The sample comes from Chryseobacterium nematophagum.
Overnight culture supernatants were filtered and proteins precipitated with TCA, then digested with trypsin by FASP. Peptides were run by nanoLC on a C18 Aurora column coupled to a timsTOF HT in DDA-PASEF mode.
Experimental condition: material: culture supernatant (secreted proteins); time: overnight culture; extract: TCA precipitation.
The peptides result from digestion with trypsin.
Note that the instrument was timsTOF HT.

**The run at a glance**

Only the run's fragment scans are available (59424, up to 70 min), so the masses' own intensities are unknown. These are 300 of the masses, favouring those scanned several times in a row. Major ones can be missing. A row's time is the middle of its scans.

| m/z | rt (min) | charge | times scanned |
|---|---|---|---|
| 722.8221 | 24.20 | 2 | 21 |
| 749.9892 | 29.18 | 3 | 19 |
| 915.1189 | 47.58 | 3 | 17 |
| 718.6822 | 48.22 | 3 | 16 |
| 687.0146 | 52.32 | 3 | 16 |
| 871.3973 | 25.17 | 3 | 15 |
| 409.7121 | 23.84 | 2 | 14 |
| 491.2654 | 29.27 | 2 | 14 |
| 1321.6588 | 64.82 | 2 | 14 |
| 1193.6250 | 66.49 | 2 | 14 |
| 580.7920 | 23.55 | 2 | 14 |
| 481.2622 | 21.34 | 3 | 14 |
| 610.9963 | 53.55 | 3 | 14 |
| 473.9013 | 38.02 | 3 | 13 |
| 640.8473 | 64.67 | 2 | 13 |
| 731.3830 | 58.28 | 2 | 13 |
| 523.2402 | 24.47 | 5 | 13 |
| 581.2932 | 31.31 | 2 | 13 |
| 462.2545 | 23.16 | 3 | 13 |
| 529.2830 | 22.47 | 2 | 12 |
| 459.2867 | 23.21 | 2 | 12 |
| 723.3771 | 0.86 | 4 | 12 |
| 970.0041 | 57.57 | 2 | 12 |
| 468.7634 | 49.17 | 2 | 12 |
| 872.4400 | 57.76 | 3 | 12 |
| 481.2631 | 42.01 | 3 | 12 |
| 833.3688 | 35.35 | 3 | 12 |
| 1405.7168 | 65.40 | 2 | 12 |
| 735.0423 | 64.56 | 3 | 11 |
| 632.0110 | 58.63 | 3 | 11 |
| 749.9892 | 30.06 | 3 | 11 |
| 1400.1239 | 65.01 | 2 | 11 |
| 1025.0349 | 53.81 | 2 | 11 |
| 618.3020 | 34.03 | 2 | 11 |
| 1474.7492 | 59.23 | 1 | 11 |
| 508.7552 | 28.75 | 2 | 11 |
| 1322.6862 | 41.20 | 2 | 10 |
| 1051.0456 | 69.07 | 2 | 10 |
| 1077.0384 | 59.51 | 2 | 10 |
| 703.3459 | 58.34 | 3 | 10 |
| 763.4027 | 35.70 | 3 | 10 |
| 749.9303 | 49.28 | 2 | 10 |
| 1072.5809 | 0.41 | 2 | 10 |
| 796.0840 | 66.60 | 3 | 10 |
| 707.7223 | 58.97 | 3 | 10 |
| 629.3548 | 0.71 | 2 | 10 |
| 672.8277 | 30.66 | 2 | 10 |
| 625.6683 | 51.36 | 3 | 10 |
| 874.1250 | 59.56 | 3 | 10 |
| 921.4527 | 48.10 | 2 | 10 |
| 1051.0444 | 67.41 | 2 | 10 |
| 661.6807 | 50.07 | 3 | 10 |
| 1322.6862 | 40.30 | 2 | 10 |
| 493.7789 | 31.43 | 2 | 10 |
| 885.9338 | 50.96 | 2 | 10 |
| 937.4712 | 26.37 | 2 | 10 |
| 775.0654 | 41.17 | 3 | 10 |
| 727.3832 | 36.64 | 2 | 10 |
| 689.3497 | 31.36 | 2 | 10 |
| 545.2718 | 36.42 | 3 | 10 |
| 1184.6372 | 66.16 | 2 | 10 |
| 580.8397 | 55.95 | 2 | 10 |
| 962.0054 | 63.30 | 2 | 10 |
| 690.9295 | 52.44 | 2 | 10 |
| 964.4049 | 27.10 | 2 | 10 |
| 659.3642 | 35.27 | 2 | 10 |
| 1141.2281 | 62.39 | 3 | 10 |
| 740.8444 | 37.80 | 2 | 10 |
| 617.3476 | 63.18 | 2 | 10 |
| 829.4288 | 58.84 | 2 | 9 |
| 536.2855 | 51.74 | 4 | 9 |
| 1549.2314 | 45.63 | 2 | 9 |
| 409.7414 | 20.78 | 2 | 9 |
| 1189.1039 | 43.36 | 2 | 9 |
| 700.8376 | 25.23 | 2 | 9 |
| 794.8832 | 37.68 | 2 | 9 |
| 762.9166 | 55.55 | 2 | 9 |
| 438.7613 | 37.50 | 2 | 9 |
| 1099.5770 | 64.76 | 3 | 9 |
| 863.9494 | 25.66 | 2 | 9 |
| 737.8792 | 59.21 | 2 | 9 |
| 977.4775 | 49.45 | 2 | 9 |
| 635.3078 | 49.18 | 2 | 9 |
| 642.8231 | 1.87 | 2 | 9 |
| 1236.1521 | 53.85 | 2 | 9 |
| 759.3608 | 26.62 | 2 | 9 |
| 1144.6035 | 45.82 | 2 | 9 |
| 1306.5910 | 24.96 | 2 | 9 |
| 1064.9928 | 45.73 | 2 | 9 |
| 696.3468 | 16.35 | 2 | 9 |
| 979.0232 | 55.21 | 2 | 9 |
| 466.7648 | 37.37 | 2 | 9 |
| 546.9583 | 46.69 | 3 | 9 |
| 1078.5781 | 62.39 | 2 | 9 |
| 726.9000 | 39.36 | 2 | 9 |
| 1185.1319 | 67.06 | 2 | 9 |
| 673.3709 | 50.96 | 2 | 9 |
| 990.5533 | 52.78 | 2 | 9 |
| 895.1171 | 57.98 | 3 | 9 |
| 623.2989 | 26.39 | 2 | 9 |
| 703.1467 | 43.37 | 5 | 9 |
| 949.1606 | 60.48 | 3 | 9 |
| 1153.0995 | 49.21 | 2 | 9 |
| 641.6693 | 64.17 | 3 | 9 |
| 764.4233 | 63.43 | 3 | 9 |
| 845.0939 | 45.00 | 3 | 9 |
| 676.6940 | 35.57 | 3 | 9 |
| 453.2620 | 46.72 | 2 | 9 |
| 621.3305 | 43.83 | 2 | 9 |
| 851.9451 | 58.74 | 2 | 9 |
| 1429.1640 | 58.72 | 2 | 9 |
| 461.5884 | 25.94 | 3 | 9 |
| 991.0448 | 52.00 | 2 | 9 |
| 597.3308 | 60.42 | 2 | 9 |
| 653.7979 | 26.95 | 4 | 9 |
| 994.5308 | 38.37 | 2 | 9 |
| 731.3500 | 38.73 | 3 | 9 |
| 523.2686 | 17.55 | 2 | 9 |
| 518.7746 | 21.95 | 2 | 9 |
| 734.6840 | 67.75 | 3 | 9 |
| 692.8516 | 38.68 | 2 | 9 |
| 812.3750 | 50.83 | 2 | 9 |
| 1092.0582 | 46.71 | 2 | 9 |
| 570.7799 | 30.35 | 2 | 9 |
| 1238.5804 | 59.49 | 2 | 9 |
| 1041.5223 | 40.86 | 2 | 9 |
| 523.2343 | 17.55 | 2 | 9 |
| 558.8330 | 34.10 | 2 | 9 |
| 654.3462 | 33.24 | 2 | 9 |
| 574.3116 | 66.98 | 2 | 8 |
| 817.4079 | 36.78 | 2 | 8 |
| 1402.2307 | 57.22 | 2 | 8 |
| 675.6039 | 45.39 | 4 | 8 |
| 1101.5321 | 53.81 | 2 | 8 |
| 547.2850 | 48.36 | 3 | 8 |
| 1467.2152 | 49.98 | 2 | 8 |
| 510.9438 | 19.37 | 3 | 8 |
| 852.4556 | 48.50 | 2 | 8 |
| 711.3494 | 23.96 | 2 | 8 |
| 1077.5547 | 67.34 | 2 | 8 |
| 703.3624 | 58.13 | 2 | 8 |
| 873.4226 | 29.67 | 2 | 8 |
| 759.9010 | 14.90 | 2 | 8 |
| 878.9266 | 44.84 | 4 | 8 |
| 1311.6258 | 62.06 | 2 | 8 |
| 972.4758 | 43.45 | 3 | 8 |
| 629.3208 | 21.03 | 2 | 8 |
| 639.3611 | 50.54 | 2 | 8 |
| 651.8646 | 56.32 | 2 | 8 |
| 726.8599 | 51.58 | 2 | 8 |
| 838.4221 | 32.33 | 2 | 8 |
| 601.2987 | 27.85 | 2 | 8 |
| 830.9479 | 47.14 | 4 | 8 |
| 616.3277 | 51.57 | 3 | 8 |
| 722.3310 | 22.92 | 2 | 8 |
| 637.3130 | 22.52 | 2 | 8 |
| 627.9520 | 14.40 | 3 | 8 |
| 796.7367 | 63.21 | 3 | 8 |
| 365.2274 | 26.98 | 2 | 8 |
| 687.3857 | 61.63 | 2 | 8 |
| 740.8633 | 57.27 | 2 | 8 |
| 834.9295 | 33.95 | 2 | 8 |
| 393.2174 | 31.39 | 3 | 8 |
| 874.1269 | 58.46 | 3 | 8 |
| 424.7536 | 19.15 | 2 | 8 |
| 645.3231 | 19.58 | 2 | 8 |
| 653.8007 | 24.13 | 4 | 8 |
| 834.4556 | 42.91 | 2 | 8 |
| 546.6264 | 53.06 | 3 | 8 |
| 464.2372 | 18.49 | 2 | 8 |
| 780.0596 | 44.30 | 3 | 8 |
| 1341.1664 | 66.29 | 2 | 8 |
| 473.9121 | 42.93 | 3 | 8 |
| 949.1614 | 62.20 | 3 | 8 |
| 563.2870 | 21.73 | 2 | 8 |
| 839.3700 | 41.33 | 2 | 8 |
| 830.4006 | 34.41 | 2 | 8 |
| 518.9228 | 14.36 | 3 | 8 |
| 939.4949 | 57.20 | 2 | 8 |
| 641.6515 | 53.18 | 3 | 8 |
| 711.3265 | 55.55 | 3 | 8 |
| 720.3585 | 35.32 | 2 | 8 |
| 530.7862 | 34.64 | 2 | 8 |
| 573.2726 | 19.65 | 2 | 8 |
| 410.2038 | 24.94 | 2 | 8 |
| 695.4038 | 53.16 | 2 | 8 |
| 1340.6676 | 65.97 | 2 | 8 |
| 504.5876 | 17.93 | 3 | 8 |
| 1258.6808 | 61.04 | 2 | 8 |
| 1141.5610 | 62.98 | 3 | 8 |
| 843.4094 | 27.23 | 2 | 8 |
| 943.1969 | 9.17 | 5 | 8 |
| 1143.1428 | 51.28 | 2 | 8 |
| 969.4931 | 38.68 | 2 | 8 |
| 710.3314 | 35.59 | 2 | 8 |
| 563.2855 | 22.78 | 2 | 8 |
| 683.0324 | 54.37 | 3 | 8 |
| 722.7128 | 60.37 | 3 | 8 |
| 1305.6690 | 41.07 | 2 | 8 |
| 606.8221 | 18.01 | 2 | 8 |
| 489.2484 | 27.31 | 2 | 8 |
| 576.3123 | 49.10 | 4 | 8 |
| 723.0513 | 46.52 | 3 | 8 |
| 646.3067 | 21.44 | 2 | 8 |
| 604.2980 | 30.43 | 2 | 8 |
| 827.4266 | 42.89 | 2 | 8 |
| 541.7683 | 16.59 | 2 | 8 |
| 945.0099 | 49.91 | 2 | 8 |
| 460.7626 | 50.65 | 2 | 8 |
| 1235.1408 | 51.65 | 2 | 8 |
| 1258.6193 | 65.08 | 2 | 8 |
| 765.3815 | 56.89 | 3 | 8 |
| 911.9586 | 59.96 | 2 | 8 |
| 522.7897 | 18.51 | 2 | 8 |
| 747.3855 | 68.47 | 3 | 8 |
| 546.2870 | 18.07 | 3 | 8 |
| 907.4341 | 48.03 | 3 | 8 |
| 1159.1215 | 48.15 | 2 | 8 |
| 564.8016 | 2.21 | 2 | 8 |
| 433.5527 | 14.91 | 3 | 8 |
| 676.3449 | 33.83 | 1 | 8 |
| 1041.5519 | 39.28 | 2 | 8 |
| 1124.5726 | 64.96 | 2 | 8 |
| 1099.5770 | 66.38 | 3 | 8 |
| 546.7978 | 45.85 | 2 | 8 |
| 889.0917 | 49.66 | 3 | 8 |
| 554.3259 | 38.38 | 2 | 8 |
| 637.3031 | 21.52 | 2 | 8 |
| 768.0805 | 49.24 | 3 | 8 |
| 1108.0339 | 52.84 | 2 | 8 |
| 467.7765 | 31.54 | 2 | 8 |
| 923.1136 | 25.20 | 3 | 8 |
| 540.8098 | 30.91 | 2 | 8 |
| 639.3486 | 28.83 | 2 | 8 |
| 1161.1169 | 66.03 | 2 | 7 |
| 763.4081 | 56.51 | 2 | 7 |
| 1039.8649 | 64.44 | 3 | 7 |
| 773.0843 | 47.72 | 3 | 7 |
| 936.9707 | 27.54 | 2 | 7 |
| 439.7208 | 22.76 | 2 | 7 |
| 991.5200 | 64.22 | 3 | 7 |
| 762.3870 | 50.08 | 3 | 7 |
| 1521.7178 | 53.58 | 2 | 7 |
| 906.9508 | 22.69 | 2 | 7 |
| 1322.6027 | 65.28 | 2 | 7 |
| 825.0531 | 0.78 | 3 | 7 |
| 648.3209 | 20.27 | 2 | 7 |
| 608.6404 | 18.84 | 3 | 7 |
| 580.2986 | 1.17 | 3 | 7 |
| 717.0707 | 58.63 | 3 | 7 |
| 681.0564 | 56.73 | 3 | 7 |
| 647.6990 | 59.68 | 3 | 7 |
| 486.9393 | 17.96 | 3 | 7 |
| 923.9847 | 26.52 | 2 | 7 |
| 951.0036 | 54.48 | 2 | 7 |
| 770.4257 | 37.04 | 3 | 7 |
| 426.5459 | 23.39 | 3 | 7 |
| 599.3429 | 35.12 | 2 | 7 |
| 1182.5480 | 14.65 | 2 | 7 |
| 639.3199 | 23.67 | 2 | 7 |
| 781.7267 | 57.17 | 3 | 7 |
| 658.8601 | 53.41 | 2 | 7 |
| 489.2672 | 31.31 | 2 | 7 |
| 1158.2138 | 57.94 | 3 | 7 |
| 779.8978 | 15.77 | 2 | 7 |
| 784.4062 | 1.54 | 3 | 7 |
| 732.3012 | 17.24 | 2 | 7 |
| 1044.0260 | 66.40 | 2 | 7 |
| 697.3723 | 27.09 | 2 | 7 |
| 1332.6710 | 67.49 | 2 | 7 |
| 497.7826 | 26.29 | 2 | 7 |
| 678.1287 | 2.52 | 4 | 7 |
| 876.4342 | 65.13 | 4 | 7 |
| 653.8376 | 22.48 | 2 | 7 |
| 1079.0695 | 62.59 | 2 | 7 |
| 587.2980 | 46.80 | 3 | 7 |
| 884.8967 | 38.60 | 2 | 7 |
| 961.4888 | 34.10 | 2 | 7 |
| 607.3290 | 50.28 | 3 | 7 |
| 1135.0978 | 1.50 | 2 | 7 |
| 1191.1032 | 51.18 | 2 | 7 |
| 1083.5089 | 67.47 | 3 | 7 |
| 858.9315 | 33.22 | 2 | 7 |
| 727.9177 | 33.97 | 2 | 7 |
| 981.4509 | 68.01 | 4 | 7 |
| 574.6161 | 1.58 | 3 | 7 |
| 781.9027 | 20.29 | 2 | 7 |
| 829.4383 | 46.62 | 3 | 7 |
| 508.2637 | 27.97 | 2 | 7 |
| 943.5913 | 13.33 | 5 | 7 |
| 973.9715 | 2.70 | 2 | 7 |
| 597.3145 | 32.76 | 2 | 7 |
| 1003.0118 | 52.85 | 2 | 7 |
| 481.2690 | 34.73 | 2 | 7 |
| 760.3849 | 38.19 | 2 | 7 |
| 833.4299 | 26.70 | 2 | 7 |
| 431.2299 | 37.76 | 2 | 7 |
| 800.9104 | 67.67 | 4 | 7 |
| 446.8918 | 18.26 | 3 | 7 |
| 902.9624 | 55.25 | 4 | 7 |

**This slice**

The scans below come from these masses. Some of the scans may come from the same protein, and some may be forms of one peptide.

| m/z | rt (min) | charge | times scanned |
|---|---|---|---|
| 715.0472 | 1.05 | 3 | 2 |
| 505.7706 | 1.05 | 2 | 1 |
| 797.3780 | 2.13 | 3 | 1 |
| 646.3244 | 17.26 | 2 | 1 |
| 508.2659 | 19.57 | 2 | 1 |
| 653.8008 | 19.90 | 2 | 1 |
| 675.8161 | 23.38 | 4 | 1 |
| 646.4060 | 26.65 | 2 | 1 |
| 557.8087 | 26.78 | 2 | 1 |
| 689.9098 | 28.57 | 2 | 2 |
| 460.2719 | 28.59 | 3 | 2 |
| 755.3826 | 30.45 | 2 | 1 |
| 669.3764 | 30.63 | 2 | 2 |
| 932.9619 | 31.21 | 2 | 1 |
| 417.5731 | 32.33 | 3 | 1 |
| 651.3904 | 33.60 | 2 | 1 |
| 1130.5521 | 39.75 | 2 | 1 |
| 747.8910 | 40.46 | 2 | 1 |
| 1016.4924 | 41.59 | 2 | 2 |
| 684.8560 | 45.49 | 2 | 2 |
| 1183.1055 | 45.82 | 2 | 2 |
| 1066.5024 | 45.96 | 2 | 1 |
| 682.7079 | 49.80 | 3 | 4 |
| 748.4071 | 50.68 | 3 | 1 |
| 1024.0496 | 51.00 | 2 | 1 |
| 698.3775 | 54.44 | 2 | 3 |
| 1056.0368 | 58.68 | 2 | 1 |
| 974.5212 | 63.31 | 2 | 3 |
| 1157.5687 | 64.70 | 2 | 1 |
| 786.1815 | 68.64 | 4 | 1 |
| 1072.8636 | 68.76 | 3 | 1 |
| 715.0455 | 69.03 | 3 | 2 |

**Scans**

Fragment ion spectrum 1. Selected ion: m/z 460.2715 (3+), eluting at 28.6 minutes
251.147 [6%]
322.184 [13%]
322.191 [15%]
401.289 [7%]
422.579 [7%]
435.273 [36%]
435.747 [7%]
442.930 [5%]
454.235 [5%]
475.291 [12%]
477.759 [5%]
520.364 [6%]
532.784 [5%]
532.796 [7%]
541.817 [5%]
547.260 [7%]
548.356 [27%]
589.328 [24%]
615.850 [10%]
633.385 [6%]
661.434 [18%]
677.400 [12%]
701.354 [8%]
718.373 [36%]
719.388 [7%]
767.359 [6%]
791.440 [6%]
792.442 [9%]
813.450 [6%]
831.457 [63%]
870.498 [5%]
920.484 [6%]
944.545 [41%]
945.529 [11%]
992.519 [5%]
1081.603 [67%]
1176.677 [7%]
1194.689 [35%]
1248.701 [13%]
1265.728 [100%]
Best candidate: IALHIIENAEKK, 0.99
Peak annotations: y11+ at 1265.728; y9+ at 1081.603; y7+ at 831.457; y8+ at 944.545; y6+ at 718.373; b4+ at 435.273; y10+ at 1194.689; b5+ at 548.356; y5+ at 589.328; b6+ at 661.434; y11-NH3+ at 1248.701; y4+ at 475.291; y6-NH3+ at 701.354; y9-NH3++ at 532.796; y11+++ at 422.579; y10-H2O+ at 1176.677; y7-H2O+ at 813.450; a5+ at 520.364

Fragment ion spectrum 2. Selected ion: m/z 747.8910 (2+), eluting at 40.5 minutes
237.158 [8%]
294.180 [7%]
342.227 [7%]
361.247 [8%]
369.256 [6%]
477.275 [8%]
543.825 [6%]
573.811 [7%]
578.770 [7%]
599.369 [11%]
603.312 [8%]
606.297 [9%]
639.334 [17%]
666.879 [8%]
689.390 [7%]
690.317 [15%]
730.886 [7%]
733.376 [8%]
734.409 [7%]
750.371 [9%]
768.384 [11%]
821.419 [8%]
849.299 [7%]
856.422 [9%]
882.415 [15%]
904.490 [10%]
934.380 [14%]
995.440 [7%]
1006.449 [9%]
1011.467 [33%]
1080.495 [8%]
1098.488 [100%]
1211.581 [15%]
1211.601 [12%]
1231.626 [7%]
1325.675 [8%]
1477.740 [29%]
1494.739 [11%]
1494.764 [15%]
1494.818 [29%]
Best candidate: GILISENEYDTLK, 0.99
Peak annotations: y9+ at 1098.488; y8+ at 1011.467; y5+ at 639.334; y10+ at 1211.581; prec+ at 1494.764; y7+ at 882.415; y6+ at 768.384; y6-H2O+ at 750.371; y10++ at 606.297; y9-H2O+ at 1080.495; y3+ at 361.247

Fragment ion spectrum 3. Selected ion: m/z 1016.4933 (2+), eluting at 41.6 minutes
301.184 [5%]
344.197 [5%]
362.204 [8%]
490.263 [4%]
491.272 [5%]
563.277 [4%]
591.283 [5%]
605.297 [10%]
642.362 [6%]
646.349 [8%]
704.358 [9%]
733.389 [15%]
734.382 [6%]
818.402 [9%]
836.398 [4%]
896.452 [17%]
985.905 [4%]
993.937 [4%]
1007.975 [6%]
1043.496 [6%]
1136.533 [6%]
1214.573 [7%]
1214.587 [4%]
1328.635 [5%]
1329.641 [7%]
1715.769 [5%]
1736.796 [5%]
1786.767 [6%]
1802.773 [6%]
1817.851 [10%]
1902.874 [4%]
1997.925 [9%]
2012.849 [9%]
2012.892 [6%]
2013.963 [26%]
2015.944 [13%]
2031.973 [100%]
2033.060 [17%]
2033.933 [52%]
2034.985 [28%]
Best candidate: ITFQDVNGNFYSGNINTK, 0.99
Peak annotations: prec+ at 2031.973; y8+ at 896.452; y7+ at 733.389; b5+ at 605.297; y16+ at 1817.851; b7+ at 818.402; b6+ at 704.358; y6+ at 646.349; b3+ at 362.204; y11+ at 1214.573; y12+ 13C at 1329.641; b10+ at 1136.533; prec-NH3++ at 1007.975; y9+ at 1043.496; y12+ at 1328.635; b3-H2O+ at 344.197; b4+ at 490.263

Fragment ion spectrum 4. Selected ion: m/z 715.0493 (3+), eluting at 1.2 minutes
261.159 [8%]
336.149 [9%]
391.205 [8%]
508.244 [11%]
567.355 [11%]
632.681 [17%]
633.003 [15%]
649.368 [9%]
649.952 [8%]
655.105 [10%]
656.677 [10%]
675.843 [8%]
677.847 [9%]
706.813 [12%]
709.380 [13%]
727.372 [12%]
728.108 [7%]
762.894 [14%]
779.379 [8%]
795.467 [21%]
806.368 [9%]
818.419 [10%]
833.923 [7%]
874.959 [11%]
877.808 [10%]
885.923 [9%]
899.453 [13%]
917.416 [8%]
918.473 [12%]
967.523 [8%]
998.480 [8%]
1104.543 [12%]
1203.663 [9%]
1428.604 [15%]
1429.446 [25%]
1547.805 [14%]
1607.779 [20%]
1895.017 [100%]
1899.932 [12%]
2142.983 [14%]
Best candidate: TFSFLHELEMLLDHGLIK, 0.90
Peak annotations: y16+ at 1895.017; y7+ at 795.467; y13+ at 1547.805; prec-NH3+++ at 709.380; b9+ at 1104.543; y5+ at 567.355; b3+ at 336.149; b15++ at 885.923

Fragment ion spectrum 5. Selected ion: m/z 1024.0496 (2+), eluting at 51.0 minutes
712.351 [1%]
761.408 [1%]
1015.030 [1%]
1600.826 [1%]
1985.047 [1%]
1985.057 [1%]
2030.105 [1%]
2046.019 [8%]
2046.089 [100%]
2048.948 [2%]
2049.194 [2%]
Best candidate: VTVEATEKSDILESLLN[Deamidated]GK, 0.50
Peak annotations: y15-H2O+ at 1600.826; b7-H2O+ at 712.351; y7+ at 761.408; prec-H2O++ at 1015.030

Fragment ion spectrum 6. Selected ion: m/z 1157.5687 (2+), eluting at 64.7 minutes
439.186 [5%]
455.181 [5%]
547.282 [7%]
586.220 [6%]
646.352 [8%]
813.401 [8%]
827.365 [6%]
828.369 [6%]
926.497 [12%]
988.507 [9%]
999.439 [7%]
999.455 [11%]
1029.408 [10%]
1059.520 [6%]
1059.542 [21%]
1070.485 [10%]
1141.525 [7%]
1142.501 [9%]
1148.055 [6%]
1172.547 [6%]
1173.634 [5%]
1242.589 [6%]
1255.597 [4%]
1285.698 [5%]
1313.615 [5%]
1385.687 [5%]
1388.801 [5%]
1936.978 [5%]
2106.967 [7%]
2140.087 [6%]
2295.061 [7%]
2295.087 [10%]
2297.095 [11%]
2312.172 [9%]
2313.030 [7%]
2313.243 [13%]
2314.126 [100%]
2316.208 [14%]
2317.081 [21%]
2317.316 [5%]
Best candidate: SSDTYNDFVLLAENVVNNTAK, 0.90
Peak annotations: prec+ at 2314.126; y10+ at 1059.542; b9+ at 1029.408; b10+ at 1142.501; y9+ at 988.507; y6+ at 646.352; y5+ at 547.282; y19+ at 2140.087; y12+ at 1285.698; b11+ at 1255.597

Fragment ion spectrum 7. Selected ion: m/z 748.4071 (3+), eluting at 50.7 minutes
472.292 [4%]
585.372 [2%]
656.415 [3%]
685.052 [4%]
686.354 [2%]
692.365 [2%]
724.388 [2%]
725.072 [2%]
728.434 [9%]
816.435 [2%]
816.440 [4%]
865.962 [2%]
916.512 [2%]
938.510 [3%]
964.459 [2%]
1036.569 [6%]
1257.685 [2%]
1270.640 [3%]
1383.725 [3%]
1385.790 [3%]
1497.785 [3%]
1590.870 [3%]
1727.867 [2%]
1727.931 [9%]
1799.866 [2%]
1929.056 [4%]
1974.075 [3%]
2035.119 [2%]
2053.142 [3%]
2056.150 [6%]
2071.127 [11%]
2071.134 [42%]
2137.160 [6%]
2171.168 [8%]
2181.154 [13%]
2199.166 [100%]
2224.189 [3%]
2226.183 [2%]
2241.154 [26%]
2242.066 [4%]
Best candidate: ATPVFENVKPMLSTPLEITR, 0.90
Peak annotations: y18+ at 2071.127; y15+ at 1727.931; y6+ at 728.434; b14-H2O+ at 1497.785; y17+ at 1974.075; y12+ at 1385.790; y18-H2O+ at 2053.142; y8+ at 916.512; y11+ at 1257.685

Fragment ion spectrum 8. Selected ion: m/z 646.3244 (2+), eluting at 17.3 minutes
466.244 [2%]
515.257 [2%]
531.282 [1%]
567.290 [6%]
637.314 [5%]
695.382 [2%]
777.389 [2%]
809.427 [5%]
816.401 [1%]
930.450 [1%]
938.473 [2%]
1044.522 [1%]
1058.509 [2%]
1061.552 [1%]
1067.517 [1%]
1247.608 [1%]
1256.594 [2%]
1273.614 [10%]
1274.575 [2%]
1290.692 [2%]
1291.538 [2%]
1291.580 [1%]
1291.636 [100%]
Best candidate: TEAGRPGFNQSK, 0.90
Peak annotations: prec+ at 1291.636; prec-H2O++ at 637.314; b5+ at 515.257; b10+ at 1058.509; y7+ at 777.389; b8+ at 816.401; y10++ at 531.282; y10-NH3+ at 1044.522; y10+ at 1061.552; b9+ at 930.450

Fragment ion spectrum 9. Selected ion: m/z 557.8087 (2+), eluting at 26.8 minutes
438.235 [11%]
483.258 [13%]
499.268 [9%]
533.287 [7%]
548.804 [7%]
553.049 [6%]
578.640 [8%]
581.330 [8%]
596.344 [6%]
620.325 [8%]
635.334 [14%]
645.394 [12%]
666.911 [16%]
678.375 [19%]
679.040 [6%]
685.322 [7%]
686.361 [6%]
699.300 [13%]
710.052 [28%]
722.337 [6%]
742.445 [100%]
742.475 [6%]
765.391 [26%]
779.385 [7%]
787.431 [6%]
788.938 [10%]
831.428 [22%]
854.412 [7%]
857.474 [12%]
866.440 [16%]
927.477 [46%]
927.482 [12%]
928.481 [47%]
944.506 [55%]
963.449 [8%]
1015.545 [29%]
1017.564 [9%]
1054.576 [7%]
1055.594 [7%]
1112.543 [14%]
Best candidate: VASDPSNAIIK, 0.99
Peak annotations: y7+ at 742.445; y9+ at 944.506; y9-NH3+ 13C at 928.481; y9-NH3+ at 927.477; y10+ at 1015.545; int PSNAI at 483.258; y8+ at 857.474; y6+ at 645.394; y10-H2O++ at 499.268; prec-H2O++ at 548.804; int PSNAII at 596.344

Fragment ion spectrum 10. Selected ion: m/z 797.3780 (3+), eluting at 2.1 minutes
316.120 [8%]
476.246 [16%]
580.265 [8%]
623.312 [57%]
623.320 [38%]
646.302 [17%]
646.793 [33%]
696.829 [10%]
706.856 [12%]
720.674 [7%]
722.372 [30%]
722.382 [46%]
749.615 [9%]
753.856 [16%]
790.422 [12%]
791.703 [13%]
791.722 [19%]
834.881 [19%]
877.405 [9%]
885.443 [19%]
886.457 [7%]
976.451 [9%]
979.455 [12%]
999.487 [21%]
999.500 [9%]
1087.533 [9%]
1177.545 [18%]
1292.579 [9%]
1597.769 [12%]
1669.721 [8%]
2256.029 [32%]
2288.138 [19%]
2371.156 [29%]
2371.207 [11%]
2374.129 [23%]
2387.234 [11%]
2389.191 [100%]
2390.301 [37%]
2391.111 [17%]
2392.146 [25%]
Best candidate: TDLEGHPQVEADVNYVFATER, 0.90
Peak annotations: y5+ at 623.312; y6+ at 722.382; b12++ at 646.793; y8+ at 999.487; b15++ at 834.881; y7+ at 885.443; b11+ at 1177.545; y4+ at 476.246; prec-NH3+++ at 791.703; y19++ at 1087.533; b12+ at 1292.579; b11-H2O++ at 580.265

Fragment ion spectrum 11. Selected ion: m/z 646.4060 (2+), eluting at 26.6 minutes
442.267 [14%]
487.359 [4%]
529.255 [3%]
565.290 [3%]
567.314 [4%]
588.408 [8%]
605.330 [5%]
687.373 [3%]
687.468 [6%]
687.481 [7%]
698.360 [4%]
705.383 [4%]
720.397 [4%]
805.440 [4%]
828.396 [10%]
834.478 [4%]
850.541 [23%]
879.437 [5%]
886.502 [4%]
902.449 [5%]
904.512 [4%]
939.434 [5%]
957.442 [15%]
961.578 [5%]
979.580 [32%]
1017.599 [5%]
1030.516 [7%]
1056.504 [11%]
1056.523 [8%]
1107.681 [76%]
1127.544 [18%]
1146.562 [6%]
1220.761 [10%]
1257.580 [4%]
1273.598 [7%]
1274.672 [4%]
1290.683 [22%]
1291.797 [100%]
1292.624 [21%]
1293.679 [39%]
Best candidate: AIKEYVTVLKK, 0.99
Peak annotations: prec+ at 1291.797; y9+ at 1107.681; y8+ at 979.580; y7+ at 850.541; b4+ at 442.267; y10+ at 1220.761; y5+ at 588.408; y6+ at 687.481; b9+ at 1017.599; b5+ at 605.330; y8-H2O+ at 961.578; b7+ at 805.440; b8-H2O+ at 886.502; b8+ at 904.512; y4+ at 487.359; b6-NH3+ at 687.373

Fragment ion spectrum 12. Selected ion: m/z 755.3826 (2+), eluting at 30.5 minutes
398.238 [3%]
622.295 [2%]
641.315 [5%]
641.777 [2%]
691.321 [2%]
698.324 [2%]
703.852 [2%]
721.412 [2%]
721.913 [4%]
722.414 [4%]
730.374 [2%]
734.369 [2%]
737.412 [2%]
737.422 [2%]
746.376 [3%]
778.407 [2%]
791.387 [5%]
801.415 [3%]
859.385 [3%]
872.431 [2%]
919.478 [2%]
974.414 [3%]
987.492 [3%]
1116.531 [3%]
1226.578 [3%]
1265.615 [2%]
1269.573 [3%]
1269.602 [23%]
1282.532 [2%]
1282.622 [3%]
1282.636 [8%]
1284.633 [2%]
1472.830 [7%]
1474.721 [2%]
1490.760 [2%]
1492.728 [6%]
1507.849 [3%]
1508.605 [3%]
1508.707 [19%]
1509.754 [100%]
Best candidate: NISEFKEEISSAR, 0.90
Peak annotations: prec+ at 1509.754; y7+ at 791.387; prec-H2O++ at 746.376; y11+ at 1282.622; y8+ at 919.478; y11-NH3+ at 1265.615

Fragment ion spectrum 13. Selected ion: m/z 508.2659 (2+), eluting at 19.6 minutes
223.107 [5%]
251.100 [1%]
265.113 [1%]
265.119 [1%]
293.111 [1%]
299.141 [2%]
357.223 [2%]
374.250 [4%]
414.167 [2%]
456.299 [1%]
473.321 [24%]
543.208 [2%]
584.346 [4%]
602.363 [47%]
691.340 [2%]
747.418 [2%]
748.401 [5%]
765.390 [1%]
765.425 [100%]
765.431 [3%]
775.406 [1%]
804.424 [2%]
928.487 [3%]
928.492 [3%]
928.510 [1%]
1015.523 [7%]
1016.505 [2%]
Best candidate: SYYEVAKR, 0.99
Peak annotations: y6+ at 765.425; y5+ at 602.363; y4+ at 473.321; prec+ at 1015.523; a2+ at 223.107; y6-NH3+ at 748.401; y3+ at 374.250; y5-H2O+ at 584.346; y7+ at 928.487; b4+ at 543.208; b3+ at 414.167; y3-NH3+ at 357.223; y6-H2O+ at 747.418; b2+ at 251.100; int YE at 293.111; int YE-CO at 265.119; y4-NH3+ at 456.299

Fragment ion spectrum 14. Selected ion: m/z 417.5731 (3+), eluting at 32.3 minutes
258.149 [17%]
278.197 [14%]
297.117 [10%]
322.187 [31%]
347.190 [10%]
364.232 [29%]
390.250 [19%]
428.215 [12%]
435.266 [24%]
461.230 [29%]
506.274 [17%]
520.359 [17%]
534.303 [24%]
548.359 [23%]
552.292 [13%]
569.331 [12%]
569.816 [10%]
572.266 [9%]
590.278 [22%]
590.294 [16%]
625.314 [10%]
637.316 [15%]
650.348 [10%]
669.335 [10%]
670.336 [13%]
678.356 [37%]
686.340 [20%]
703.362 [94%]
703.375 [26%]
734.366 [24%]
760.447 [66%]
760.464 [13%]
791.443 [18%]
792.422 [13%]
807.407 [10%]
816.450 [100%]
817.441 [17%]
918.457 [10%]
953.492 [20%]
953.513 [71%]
Relative to scan 1, this peptide measures about 128.10 Da lighter. Shared peaks include that scan's b4+ and b5+. Moved by the same mass: that scan's y4+ to 347.190 (y3+ here), y5+ to 461.230 (y4+ here), y6+ to 590.278 (y5+ here), y7+ to 703.362 (y6+ here), y8+ to 816.450 (y7+ here).
Best candidate: IALHIIENAEK, 0.99
Peak annotations: y7+ at 816.450; y6+ at 703.362; y8+ at 953.513; int ALH at 322.187; y4+ at 461.230; int LHI at 364.232; b4+ at 435.266; b5+ at 548.359; y5+ at 590.278; y6-NH3+ at 686.340; y2-H2O+ at 258.149; a5+ at 520.359; int IENA at 428.215; y3+ at 347.190; y5-H2O+ at 572.266

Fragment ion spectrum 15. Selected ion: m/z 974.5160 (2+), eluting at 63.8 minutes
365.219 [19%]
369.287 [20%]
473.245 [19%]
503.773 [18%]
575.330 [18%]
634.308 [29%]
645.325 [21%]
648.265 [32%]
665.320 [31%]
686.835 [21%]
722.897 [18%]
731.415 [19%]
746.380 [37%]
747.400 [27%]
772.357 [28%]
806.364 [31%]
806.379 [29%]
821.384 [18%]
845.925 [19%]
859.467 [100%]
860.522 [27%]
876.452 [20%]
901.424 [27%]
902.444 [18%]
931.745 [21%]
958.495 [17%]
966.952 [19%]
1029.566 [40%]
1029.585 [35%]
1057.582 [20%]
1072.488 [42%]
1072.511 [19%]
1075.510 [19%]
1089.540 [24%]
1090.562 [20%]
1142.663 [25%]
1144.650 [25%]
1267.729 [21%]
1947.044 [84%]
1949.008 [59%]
Best candidate: SNVYDNILGLIGNTPMVK, 0.90
Peak annotations: y8+ at 859.467; y7+ at 746.380; y10+ at 1029.585; b7+ at 806.364; b8-H2O+ at 901.424; y11+ at 1142.663; b10+ at 1089.540; b10-NH3+ at 1072.511; y5+ at 575.330

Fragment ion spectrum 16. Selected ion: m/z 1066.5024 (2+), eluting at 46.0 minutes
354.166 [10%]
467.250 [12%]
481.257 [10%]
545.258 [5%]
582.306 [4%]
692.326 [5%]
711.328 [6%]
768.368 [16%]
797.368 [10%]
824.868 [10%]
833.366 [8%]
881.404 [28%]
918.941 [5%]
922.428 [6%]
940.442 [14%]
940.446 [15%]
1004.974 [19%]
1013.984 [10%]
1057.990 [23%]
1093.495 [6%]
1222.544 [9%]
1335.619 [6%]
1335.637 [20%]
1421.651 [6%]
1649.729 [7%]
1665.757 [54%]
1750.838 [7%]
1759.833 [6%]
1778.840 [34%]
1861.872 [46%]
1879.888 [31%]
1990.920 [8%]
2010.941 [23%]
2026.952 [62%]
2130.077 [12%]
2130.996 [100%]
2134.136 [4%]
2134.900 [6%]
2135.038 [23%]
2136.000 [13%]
Best candidate: HFPVTGENPNELSNEITFS, 0.99
Peak annotations: b18+ at 2026.952; b15+ at 1665.757; b17-H2O+ at 1861.872; b16+ at 1778.840; b17+ at 1879.888; b16-NH3++ at 881.404; prec-NH3++ at 1057.990; b12+ at 1335.637; b18-H2O++ at 1004.974; b7+ at 768.368; b17++ at 940.446; y4+ at 467.250; b18++ at 1013.984; b4+ at 481.257; b15-NH3++ at 824.868; y3+ at 354.166; y7+ at 797.368; b11+ at 1222.544; a16+ at 1750.838; y6-H2O+ at 692.326; b5+ at 582.306

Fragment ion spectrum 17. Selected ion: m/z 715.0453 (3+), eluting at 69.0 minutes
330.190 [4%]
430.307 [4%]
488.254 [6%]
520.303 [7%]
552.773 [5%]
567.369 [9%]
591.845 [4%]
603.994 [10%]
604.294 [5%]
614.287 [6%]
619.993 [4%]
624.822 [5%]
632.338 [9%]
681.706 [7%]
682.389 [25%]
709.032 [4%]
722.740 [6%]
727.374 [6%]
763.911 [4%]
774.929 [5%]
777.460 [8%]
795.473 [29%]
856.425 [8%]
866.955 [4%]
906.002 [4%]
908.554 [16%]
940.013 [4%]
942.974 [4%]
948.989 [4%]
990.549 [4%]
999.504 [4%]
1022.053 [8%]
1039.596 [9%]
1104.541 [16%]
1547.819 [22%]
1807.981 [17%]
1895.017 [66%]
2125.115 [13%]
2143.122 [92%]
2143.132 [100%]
Same precursor as scan 4, but 68 min later. The peaks in common include that scan's b9+, y5+, y7+, y13+ and y16+.
Best candidate: TFSFLHELEMLLDHGLIK, 0.99
Peak annotations: prec+ at 2143.132; y16+ at 1895.017; y7+ at 795.473; y6+ at 682.389; y13+ at 1547.819; y15+ at 1807.981; y8+ at 908.554; b9+ at 1104.541; y9+ at 1039.596; y5+ at 567.369; y16+++ at 632.338; y7-H2O+ at 777.460; y9++ at 520.303; b8++ at 488.254; b9++ at 552.773; y4+ at 430.307

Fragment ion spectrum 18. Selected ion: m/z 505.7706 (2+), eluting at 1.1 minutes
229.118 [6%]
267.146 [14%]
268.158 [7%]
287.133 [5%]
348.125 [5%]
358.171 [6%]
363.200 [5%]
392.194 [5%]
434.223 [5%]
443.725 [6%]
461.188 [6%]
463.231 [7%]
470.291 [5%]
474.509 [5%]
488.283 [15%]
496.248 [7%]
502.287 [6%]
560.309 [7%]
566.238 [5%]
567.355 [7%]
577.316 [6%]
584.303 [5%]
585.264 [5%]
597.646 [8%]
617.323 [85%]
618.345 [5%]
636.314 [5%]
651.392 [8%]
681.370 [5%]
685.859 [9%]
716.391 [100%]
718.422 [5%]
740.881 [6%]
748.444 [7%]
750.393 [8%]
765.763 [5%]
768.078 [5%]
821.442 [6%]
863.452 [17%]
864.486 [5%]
Best candidate: FFVEAIER, 0.99
Peak annotations: y6+ at 716.391; y5+ at 617.323; y7+ at 863.452; y4+ at 488.283; a2+ at 267.146; int VE at 229.118; y2-NH3+ at 287.133

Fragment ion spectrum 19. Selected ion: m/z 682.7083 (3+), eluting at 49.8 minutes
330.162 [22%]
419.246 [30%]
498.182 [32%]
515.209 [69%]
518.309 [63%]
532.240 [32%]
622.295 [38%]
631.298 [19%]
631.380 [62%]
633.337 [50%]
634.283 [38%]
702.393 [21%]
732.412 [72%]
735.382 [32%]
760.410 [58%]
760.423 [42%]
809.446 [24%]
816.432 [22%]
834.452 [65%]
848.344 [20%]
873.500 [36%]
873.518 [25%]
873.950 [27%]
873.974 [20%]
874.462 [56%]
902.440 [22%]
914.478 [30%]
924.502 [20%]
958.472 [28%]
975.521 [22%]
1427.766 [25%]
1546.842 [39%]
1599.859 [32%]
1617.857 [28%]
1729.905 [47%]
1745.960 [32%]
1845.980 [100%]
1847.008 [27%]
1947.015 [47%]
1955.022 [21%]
Best candidate: VTVEATEKSDILESLLNGK, 0.90
Peak annotations: y17+ at 1845.980; y6+ at 631.380; y16-NH3+ at 1729.905; y18+ at 1947.015; y7+ at 760.423; y14+ at 1546.842; y8+ at 873.500; y15-H2O+ at 1599.859; y17-H2O++ at 914.478; y15+ at 1617.857; y16++ at 873.950; y13-H2O+ at 1427.766; y15++ at 809.446

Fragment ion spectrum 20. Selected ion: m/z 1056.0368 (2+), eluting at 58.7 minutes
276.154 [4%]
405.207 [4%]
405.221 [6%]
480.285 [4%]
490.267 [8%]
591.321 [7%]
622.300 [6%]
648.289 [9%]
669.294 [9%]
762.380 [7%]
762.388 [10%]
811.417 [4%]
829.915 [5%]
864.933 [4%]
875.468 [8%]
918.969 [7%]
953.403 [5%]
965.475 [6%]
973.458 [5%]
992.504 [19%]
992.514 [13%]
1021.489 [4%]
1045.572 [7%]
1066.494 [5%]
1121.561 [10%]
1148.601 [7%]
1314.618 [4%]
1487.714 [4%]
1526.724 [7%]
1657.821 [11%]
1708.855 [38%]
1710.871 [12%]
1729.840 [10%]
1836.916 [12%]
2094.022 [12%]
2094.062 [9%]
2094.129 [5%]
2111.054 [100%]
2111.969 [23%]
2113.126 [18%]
Best candidate: M[Oxidation]SNVYDNILGLIGNTPM[Oxidation]VK, 0.90
Peak annotations: prec+ at 2111.054; y4+ at 490.267; y8+ at 875.468; y10+ at 1045.572; y7+ at 762.380; y5+ at 591.321; b8+ at 953.403; b9+ at 1066.494

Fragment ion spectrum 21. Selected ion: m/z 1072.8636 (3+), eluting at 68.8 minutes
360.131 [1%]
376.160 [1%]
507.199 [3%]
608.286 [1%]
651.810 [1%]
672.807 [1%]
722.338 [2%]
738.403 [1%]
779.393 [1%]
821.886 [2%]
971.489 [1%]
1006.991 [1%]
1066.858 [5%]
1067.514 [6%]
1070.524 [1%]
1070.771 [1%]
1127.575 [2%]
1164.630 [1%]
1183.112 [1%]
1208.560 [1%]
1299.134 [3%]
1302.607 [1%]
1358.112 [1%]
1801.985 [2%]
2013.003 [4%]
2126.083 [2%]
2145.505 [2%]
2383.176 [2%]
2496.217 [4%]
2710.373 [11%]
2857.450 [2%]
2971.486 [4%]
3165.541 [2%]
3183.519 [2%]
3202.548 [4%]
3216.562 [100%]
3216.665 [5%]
Best candidate: MNNFLTNQQIASLVDAIQSAEEHSTGEIR, 0.90
Peak annotations: prec+ at 3216.562; y25+ at 2710.373; prec-H2O+++ at 1066.858; y27+ at 2971.486; y23+ at 2496.217; y19+ at 2013.003; b4+ at 507.199; y24++ at 1299.134; y20+ at 2126.083; y26+ at 2857.450; y15++ at 821.886; y21++ at 1127.575; y19++ at 1006.991; y11++ at 608.286; int NNF at 376.160; b3+ at 360.131; y18++ at 971.489

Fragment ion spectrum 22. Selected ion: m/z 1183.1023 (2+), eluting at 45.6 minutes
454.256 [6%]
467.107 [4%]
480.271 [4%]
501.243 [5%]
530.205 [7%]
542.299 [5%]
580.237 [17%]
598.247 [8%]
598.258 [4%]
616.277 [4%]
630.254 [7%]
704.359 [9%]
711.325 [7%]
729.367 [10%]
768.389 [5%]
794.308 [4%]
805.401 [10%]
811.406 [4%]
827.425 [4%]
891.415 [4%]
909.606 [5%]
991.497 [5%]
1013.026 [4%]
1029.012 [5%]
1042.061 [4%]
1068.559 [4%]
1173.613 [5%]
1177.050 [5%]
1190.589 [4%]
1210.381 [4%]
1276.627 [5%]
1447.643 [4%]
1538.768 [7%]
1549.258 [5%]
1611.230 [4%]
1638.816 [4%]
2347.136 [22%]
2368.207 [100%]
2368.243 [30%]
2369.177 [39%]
Best candidate: GGDISNAIVYVDKDLTPETTEK, 0.60
Peak annotations: y7+ at 805.401; y6+ at 704.359; b7-NH3+ at 598.247; b8-NH3+ at 711.325; y13+ at 1538.768; y11+ at 1276.627; y19++ at 1068.559; b9+ at 827.425

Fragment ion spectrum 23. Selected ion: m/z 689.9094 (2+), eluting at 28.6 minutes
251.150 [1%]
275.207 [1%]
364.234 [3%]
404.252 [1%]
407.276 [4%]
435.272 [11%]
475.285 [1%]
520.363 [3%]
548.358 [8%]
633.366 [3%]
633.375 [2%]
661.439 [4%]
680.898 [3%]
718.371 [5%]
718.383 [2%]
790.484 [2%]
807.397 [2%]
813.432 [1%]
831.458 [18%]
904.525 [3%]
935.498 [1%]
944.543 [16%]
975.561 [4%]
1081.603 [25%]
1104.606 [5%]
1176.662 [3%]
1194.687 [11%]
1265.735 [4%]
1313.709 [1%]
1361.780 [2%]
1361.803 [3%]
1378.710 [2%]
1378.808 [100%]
Same neutral mass as scan 1, in a different charge state and at about the same time. The peaks in common include scan 1's b5+, b6+, y4+, y6+, y7+, y8+, y9+ and y10+.
Best candidate: IALHIIENAEKK, 0.99
Peak annotations: prec+ at 1378.808; y9+ at 1081.603; y7+ at 831.458; y8+ at 944.543; b4+ at 435.272; y10+ at 1194.687; b5+ at 548.358; b10+ at 1104.606; y6+ at 718.371; a4+ at 407.276; b6+ at 661.439; b9+ at 975.561; b8+ at 904.525; prec-H2O++ at 680.898; a5+ at 520.363; y11++ at 633.366; int LHI at 364.234; b7+ at 790.484; y2+ at 275.207; int LH at 251.150; y3+ at 404.252; y4+ at 475.285

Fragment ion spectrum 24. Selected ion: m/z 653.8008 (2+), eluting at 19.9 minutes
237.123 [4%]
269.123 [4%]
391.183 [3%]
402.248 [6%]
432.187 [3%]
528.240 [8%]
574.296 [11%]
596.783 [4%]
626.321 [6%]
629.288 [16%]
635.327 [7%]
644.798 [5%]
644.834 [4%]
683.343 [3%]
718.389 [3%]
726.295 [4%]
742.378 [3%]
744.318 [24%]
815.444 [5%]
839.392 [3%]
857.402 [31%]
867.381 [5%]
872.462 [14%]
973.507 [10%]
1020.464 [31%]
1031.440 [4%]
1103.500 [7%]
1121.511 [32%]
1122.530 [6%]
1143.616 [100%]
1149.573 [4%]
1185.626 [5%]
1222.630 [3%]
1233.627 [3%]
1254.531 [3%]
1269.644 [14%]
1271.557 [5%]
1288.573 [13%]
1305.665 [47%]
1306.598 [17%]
Best candidate: NATYLDTHDEK, 0.99
Peak annotations: y9+ at 1121.511; y7+ at 857.402; y8+ at 1020.464; y6+ at 744.318; prec+ at 1306.598; y5+ at 629.288; y4+ at 528.240; y9-H2O+ at 1103.500; prec-H2O++ at 644.798; b3-H2O+ at 269.123; b9+ at 1031.440; y10++ at 596.783; b4-H2O+ at 432.187; y7-H2O+ at 839.392; y3+ at 391.183

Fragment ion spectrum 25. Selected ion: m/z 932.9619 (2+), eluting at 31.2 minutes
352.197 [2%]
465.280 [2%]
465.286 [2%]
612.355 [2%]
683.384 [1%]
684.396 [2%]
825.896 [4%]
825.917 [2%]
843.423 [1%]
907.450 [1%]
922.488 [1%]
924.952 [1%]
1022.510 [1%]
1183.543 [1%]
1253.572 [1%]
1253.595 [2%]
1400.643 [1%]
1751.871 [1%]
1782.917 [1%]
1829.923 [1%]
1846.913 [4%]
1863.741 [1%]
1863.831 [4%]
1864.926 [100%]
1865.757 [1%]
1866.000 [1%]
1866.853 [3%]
Best candidate: ITHLFAC[Carbamidomethyl]TGTGGTLSGSGK, 0.90
Peak annotations: prec+ at 1864.926; y17++ at 825.896; b5+ at 612.355; b3+ at 352.197; b4+ at 465.280; y15+ at 1400.643; b6+ at 683.384; y14+ at 1253.572; b7+ at 843.423; y12+ at 1022.510

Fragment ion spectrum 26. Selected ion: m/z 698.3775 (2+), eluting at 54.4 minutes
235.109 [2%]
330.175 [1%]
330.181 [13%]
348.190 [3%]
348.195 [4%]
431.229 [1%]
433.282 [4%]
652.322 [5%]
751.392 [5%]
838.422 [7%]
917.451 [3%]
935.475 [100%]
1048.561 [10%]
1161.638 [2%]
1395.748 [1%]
Best candidate: FSIIPSVGYAWR, 0.99
Peak annotations: y8+ at 935.475; b3-H2O+ at 330.181; y9+ at 1048.561; y7+ at 838.422; y5+ at 652.322; y6+ at 751.392; b3+ at 348.190; y10+ at 1161.638; b2+ at 235.109; prec+ at 1395.748

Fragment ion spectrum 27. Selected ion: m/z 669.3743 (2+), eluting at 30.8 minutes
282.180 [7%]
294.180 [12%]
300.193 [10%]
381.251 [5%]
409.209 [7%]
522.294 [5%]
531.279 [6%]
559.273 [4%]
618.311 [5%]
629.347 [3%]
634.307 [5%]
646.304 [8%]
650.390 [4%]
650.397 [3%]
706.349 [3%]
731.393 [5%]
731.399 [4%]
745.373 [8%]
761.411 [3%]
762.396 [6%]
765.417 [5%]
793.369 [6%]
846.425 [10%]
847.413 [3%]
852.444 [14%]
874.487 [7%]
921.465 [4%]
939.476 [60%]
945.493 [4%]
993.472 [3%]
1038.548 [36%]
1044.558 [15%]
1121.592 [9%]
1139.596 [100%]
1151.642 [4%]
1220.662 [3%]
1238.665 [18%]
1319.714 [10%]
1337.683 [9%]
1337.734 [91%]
Best candidate: VVTVSSDKIDFK, 0.99
Peak annotations: y10+ at 1139.596; prec+ at 1337.734; y8+ at 939.476; y9+ at 1038.548; y11+ at 1238.665; b10+ at 1044.558; y7+ at 852.444; y2+ at 294.180; b3+ at 300.193; y10-H2O+ at 1121.592; b3-H2O+ at 282.180; y3+ at 409.209; b4-H2O+ at 381.251; y4+ at 522.294; y6+ at 765.417; y5+ at 650.390; y8-H2O+ at 921.465; y11-H2O+ at 1220.662

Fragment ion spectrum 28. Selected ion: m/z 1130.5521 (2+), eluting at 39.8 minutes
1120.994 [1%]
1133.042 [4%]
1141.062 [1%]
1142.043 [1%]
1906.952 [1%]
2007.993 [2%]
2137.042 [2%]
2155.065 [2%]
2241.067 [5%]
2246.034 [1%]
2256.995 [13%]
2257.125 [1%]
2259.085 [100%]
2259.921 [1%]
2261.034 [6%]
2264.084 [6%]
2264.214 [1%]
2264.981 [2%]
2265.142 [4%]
Compared with scan 16, this peptide measures about 128.10 Da heavier. Moved by the same mass: that scan's b16+ to 1906.952 (b17+ here), b17+ to 2007.993 (b18+ here), b18+ to 2155.065 (b19+ here).
Best candidate: KHFPVTGENPNELSNEITFS, 0.60
Peak annotations: b19+ at 2155.065; b18+ at 2007.993; b19-H2O+ at 2137.042; b17+ at 1906.952

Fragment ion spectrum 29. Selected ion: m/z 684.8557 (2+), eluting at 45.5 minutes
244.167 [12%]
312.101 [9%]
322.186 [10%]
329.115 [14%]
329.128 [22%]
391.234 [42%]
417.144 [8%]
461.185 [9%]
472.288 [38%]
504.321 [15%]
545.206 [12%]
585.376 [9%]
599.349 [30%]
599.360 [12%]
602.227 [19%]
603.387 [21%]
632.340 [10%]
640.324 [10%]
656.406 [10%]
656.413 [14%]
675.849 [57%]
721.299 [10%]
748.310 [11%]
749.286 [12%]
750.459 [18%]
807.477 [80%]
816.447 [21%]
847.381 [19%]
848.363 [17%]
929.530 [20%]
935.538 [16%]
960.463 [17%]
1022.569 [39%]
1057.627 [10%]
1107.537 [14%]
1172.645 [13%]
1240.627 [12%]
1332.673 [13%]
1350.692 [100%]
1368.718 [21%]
Best candidate: QSMSQGFVIFPK, 0.99
Peak annotations: y7+ at 807.477; prec-H2O++ at 675.849; y3+ at 391.234; y9+ at 1022.569; b3-H2O+ at 329.128; y5+ at 603.387; b6-NH3+ at 602.227; b8-H2O+ at 847.381; y6+ at 750.459; b9-H2O+ at 960.463; b8-NH3+ at 848.363; y8+ at 935.538; y4+ at 504.321; b10-H2O+ at 1107.537; b5-NH3+ at 545.206; y2+ at 244.167; b7-NH3+ at 749.286; y11+ at 1240.627; b7-H2O+ at 748.310; b4-NH3+ at 417.144

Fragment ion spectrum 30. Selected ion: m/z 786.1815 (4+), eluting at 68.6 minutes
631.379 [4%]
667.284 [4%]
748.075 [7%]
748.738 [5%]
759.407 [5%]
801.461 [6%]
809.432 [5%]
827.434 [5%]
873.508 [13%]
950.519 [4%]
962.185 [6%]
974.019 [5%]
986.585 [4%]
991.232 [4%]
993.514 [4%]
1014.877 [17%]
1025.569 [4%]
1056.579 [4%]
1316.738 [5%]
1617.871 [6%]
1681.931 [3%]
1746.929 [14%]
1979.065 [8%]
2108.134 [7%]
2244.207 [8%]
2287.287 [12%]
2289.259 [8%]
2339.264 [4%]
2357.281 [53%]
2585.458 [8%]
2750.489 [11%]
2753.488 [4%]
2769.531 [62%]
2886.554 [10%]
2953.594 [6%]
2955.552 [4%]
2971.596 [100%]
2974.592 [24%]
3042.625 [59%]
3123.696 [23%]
Against scan 19, the neutral mass is about 1095.59 Da heavier. The peaks in common include that scan's y6+, y8+, y15+ and y15++. Moved by the same mass: that scan's y18+ to 3042.625 (y29+ here).
Best candidate: VASDPSNAIIKVTVEATEKSDILESLLNGK, 0.90
Peak annotations: y28+ at 2971.596; y26+ at 2769.531; y29+ at 3042.625; y29+++ at 1014.877; y16+ at 1746.929; y8+ at 873.508; y21+ at 2287.287; y24+ at 2585.458; y27+++ at 962.185; y15+ at 1617.871; y28-H2O+ at 2953.594; y12+ at 1316.738; y15++ at 809.432; y18++ at 974.019; y6+ at 631.379; y9+ at 986.585

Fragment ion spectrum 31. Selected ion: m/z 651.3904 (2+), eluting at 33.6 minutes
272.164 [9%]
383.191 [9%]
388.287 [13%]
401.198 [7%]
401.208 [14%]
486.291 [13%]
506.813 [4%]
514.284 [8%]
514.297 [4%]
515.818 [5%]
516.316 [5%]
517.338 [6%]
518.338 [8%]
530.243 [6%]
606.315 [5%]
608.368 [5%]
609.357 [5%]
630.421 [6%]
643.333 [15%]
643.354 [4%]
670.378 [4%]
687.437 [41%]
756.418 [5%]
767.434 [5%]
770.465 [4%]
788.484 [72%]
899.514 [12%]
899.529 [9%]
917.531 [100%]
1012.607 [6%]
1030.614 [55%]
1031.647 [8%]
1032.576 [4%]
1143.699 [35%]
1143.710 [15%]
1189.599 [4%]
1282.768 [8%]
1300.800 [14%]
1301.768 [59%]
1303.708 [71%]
Best candidate: SAILETGIELKK, 0.50; else SAILETGLELKK, 0.50
I/L variants: identical fragment masses.
Peak annotations (best match): y8+ at 917.531; y7+ at 788.484; prec+ at 1301.768; y9+ at 1030.614; y6+ at 687.437; y10+ at 1143.699; a5+ at 486.291; y3+ at 388.287; y8-H2O+ at 899.514; b3+ at 272.164; b5+ at 514.284; y4+ at 517.338; y9-H2O+ at 1012.607; y5+ at 630.421; y9++ at 515.818; y9++ 13C at 516.316; b8-H2O+ at 767.434; y9-H2O++ at 506.813; y7-H2O+ at 770.465

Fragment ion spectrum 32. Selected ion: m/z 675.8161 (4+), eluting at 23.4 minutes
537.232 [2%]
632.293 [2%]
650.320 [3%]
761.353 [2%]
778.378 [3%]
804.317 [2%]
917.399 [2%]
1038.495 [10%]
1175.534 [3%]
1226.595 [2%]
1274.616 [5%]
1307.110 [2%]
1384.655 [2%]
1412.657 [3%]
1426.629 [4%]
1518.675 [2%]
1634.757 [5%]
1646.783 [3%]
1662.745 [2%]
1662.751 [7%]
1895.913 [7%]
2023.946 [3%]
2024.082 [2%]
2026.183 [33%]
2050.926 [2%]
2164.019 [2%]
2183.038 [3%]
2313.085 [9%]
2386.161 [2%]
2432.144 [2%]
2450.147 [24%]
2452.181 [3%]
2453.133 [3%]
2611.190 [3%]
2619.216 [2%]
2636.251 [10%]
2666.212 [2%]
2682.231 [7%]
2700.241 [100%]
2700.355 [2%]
Best candidate: SYHETGEIHKEDVHPYQIEGM[Oxidation]GK, 0.99
Peak annotations: prec+ at 2700.241; y21+ at 2450.147; y9+ at 1038.495; y20+ at 2313.085; b14+ at 1662.751; y11+ at 1274.616; a14+ at 1634.757; b12+ at 1426.629; y14+ at 1646.783; y7+ at 778.378; y6+ at 650.320; y21-H2O+ at 2432.144; b18+ at 2164.019; y7-NH3+ at 761.353; b8+ at 917.399; b7+ at 804.317; y5+ at 537.232; y22++ at 1307.110; b17+ at 2050.926; y13+ at 1518.675

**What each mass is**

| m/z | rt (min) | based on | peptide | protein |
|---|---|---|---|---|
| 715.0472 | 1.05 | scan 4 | TFSFLHELEMLLDHGLIK | fabZ |
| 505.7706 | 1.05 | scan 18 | FFVEAIER | fabZ |
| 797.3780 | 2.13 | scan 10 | TDLEGHPQVEADVNYVFATER | fabZ |
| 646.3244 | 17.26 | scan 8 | TEAGRPGFNQSK | VWA domain-containing protein (A0A3M7LA16) |
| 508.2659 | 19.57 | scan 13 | SYYEVAKR | Cysteine synthase family protein (A0A3M7L8C9) |
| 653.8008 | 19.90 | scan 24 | NATYLDTHDEK | VWA domain-containing protein (A0A3M7LA16) |
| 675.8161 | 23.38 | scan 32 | SYHETGEIHKEDVHPYQIEGM[Oxidation]GK | Cysteine synthase family protein (A0A3M7L8C9) |
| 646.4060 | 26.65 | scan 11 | AIKEYVTVLKK | VWA domain-containing protein (A0A3M7LA16) |
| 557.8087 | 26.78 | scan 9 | VASDPSNAIIK | Type VI secretion system needle protein Hcp (A0A3M7TE71) |
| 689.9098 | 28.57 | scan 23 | IALHIIENAEKK | Cysteine synthase family protein (A0A3M7L8C9) |
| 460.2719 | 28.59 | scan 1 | IALHIIENAEKK | Cysteine synthase family protein (A0A3M7L8C9) |
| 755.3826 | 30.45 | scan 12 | NISEFKEEISSAR | fabZ |
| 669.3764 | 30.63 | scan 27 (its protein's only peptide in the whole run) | VVTVSSDKIDFK | Acyl-CoA thioesterase (A0A3M7TED5) (rests on one peptide) |
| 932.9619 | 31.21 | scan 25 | ITHLFAC[Carbamidomethyl]TGTGGTLSGSGK | Cysteine synthase family protein (A0A3M7L8C9) |
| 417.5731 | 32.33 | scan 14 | IALHIIENAEK | Cysteine synthase family protein (A0A3M7L8C9) |
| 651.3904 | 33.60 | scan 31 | SAILETGIELKK (I or L uncertain) | TPM domain-containing protein (A0A3M7LC33) |
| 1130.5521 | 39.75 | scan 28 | KHFPVTGENPNELSNEITFS (uncertain) | TPM domain-containing protein (A0A3M7LC33), if the peptide is right |
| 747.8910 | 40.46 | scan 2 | GILISENEYDTLK | VWA domain-containing protein (A0A3M7LA16) |
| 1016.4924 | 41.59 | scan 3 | ITFQDVNGNFYSGNINTK | Uncharacterized protein (A0A3M7TJF5) |
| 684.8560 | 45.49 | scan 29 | QSMSQGFVIFPK | VWA domain-containing protein (A0A3M7LA16) |
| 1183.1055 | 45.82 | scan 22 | GGDISNAIVYVDKDLTPETTEK (uncertain) | fabZ, if the peptide is right |
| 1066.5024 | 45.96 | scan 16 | HFPVTGENPNELSNEITFS | TPM domain-containing protein (A0A3M7LC33) |
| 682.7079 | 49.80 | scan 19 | VTVEATEKSDILESLLNGK | Type VI secretion system needle protein Hcp (A0A3M7TE71) |
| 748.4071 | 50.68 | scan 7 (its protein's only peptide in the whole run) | ATPVFENVKPMLSTPLEITR | Uncharacterized protein (A0A3M7L6B9) (rests on one peptide) |
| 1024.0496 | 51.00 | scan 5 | VTVEATEKSDILESLLN[Deamidated]GK (only a guess) | Type VI secretion system needle protein Hcp (A0A3M7TE71), if the peptide is right |
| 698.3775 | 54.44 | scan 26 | FSIIPSVGYAWR | Uncharacterized protein (A0A3M7TJF5) |
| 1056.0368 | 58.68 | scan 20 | M[Oxidation]SNVYDNILGLIGNTPM[Oxidation]VK | Cysteine synthase family protein (A0A3M7L8C9) |
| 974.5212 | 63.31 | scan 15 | SNVYDNILGLIGNTPMVK | Cysteine synthase family protein (A0A3M7L8C9) |
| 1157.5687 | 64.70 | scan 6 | SSDTYNDFVLLAENVVNNTAK | VWA domain-containing protein (A0A3M7LA16) |
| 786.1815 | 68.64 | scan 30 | VASDPSNAIIKVTVEATEKSDILESLLNGK | Type VI secretion system needle protein Hcp (A0A3M7TE71) |
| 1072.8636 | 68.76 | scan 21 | MNNFLTNQQIASLVDAIQSAEEHSTGEIR | TPM domain-containing protein (A0A3M7LC33) |
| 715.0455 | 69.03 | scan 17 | TFSFLHELEMLLDHGLIK | fabZ |

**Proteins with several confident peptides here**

- Scans 1, 13, 14, 15, 20, 23, 25 and 32: 7 peptides of Cysteine synthase family protein (D1632_11580, A0A3M7L8C9). These scans cover residues 1-19, 48-59, 128-135, 174-192 and 215-237 of its 345 residues.
- Scans 2, 6, 8, 11, 24 and 29: 6 peptides of VWA domain-containing protein (D1632_14930, A0A3M7LA16). These scans cover residues 64-74, 480-500, 539-550, 647-659 and 669-691 of its 800 residues.
- Scans 3 and 26: 2 peptides of Uncharacterized protein (D1631_16505, A0A3M7TJF5). These scans cover residues 23-34 and 88-105 of its 215 residues.
- Scans 4, 10, 12, 17 and 18: 4 peptides of Multifunctional fusion protein (fabZ, A0A3M7LD04). These scans cover residues 43-63, 110-117 and 177-207 of its 465 residues. Scan 22 may belong here too.
- Scans 9, 19 and 30: 3 peptides of Type VI secretion system needle protein Hcp (D1631_07655, A0A3M7TE71). These scans cover residues 37-66 of its 135 residues. Scan 5 may belong here too.
- Scans 16, 21 and 31: 3 peptides of TPM domain-containing protein (D1632_05070, A0A3M7LC33). These scans cover residues 2-30 and 113-143 of its 143 residues. Scan 28 may belong here too.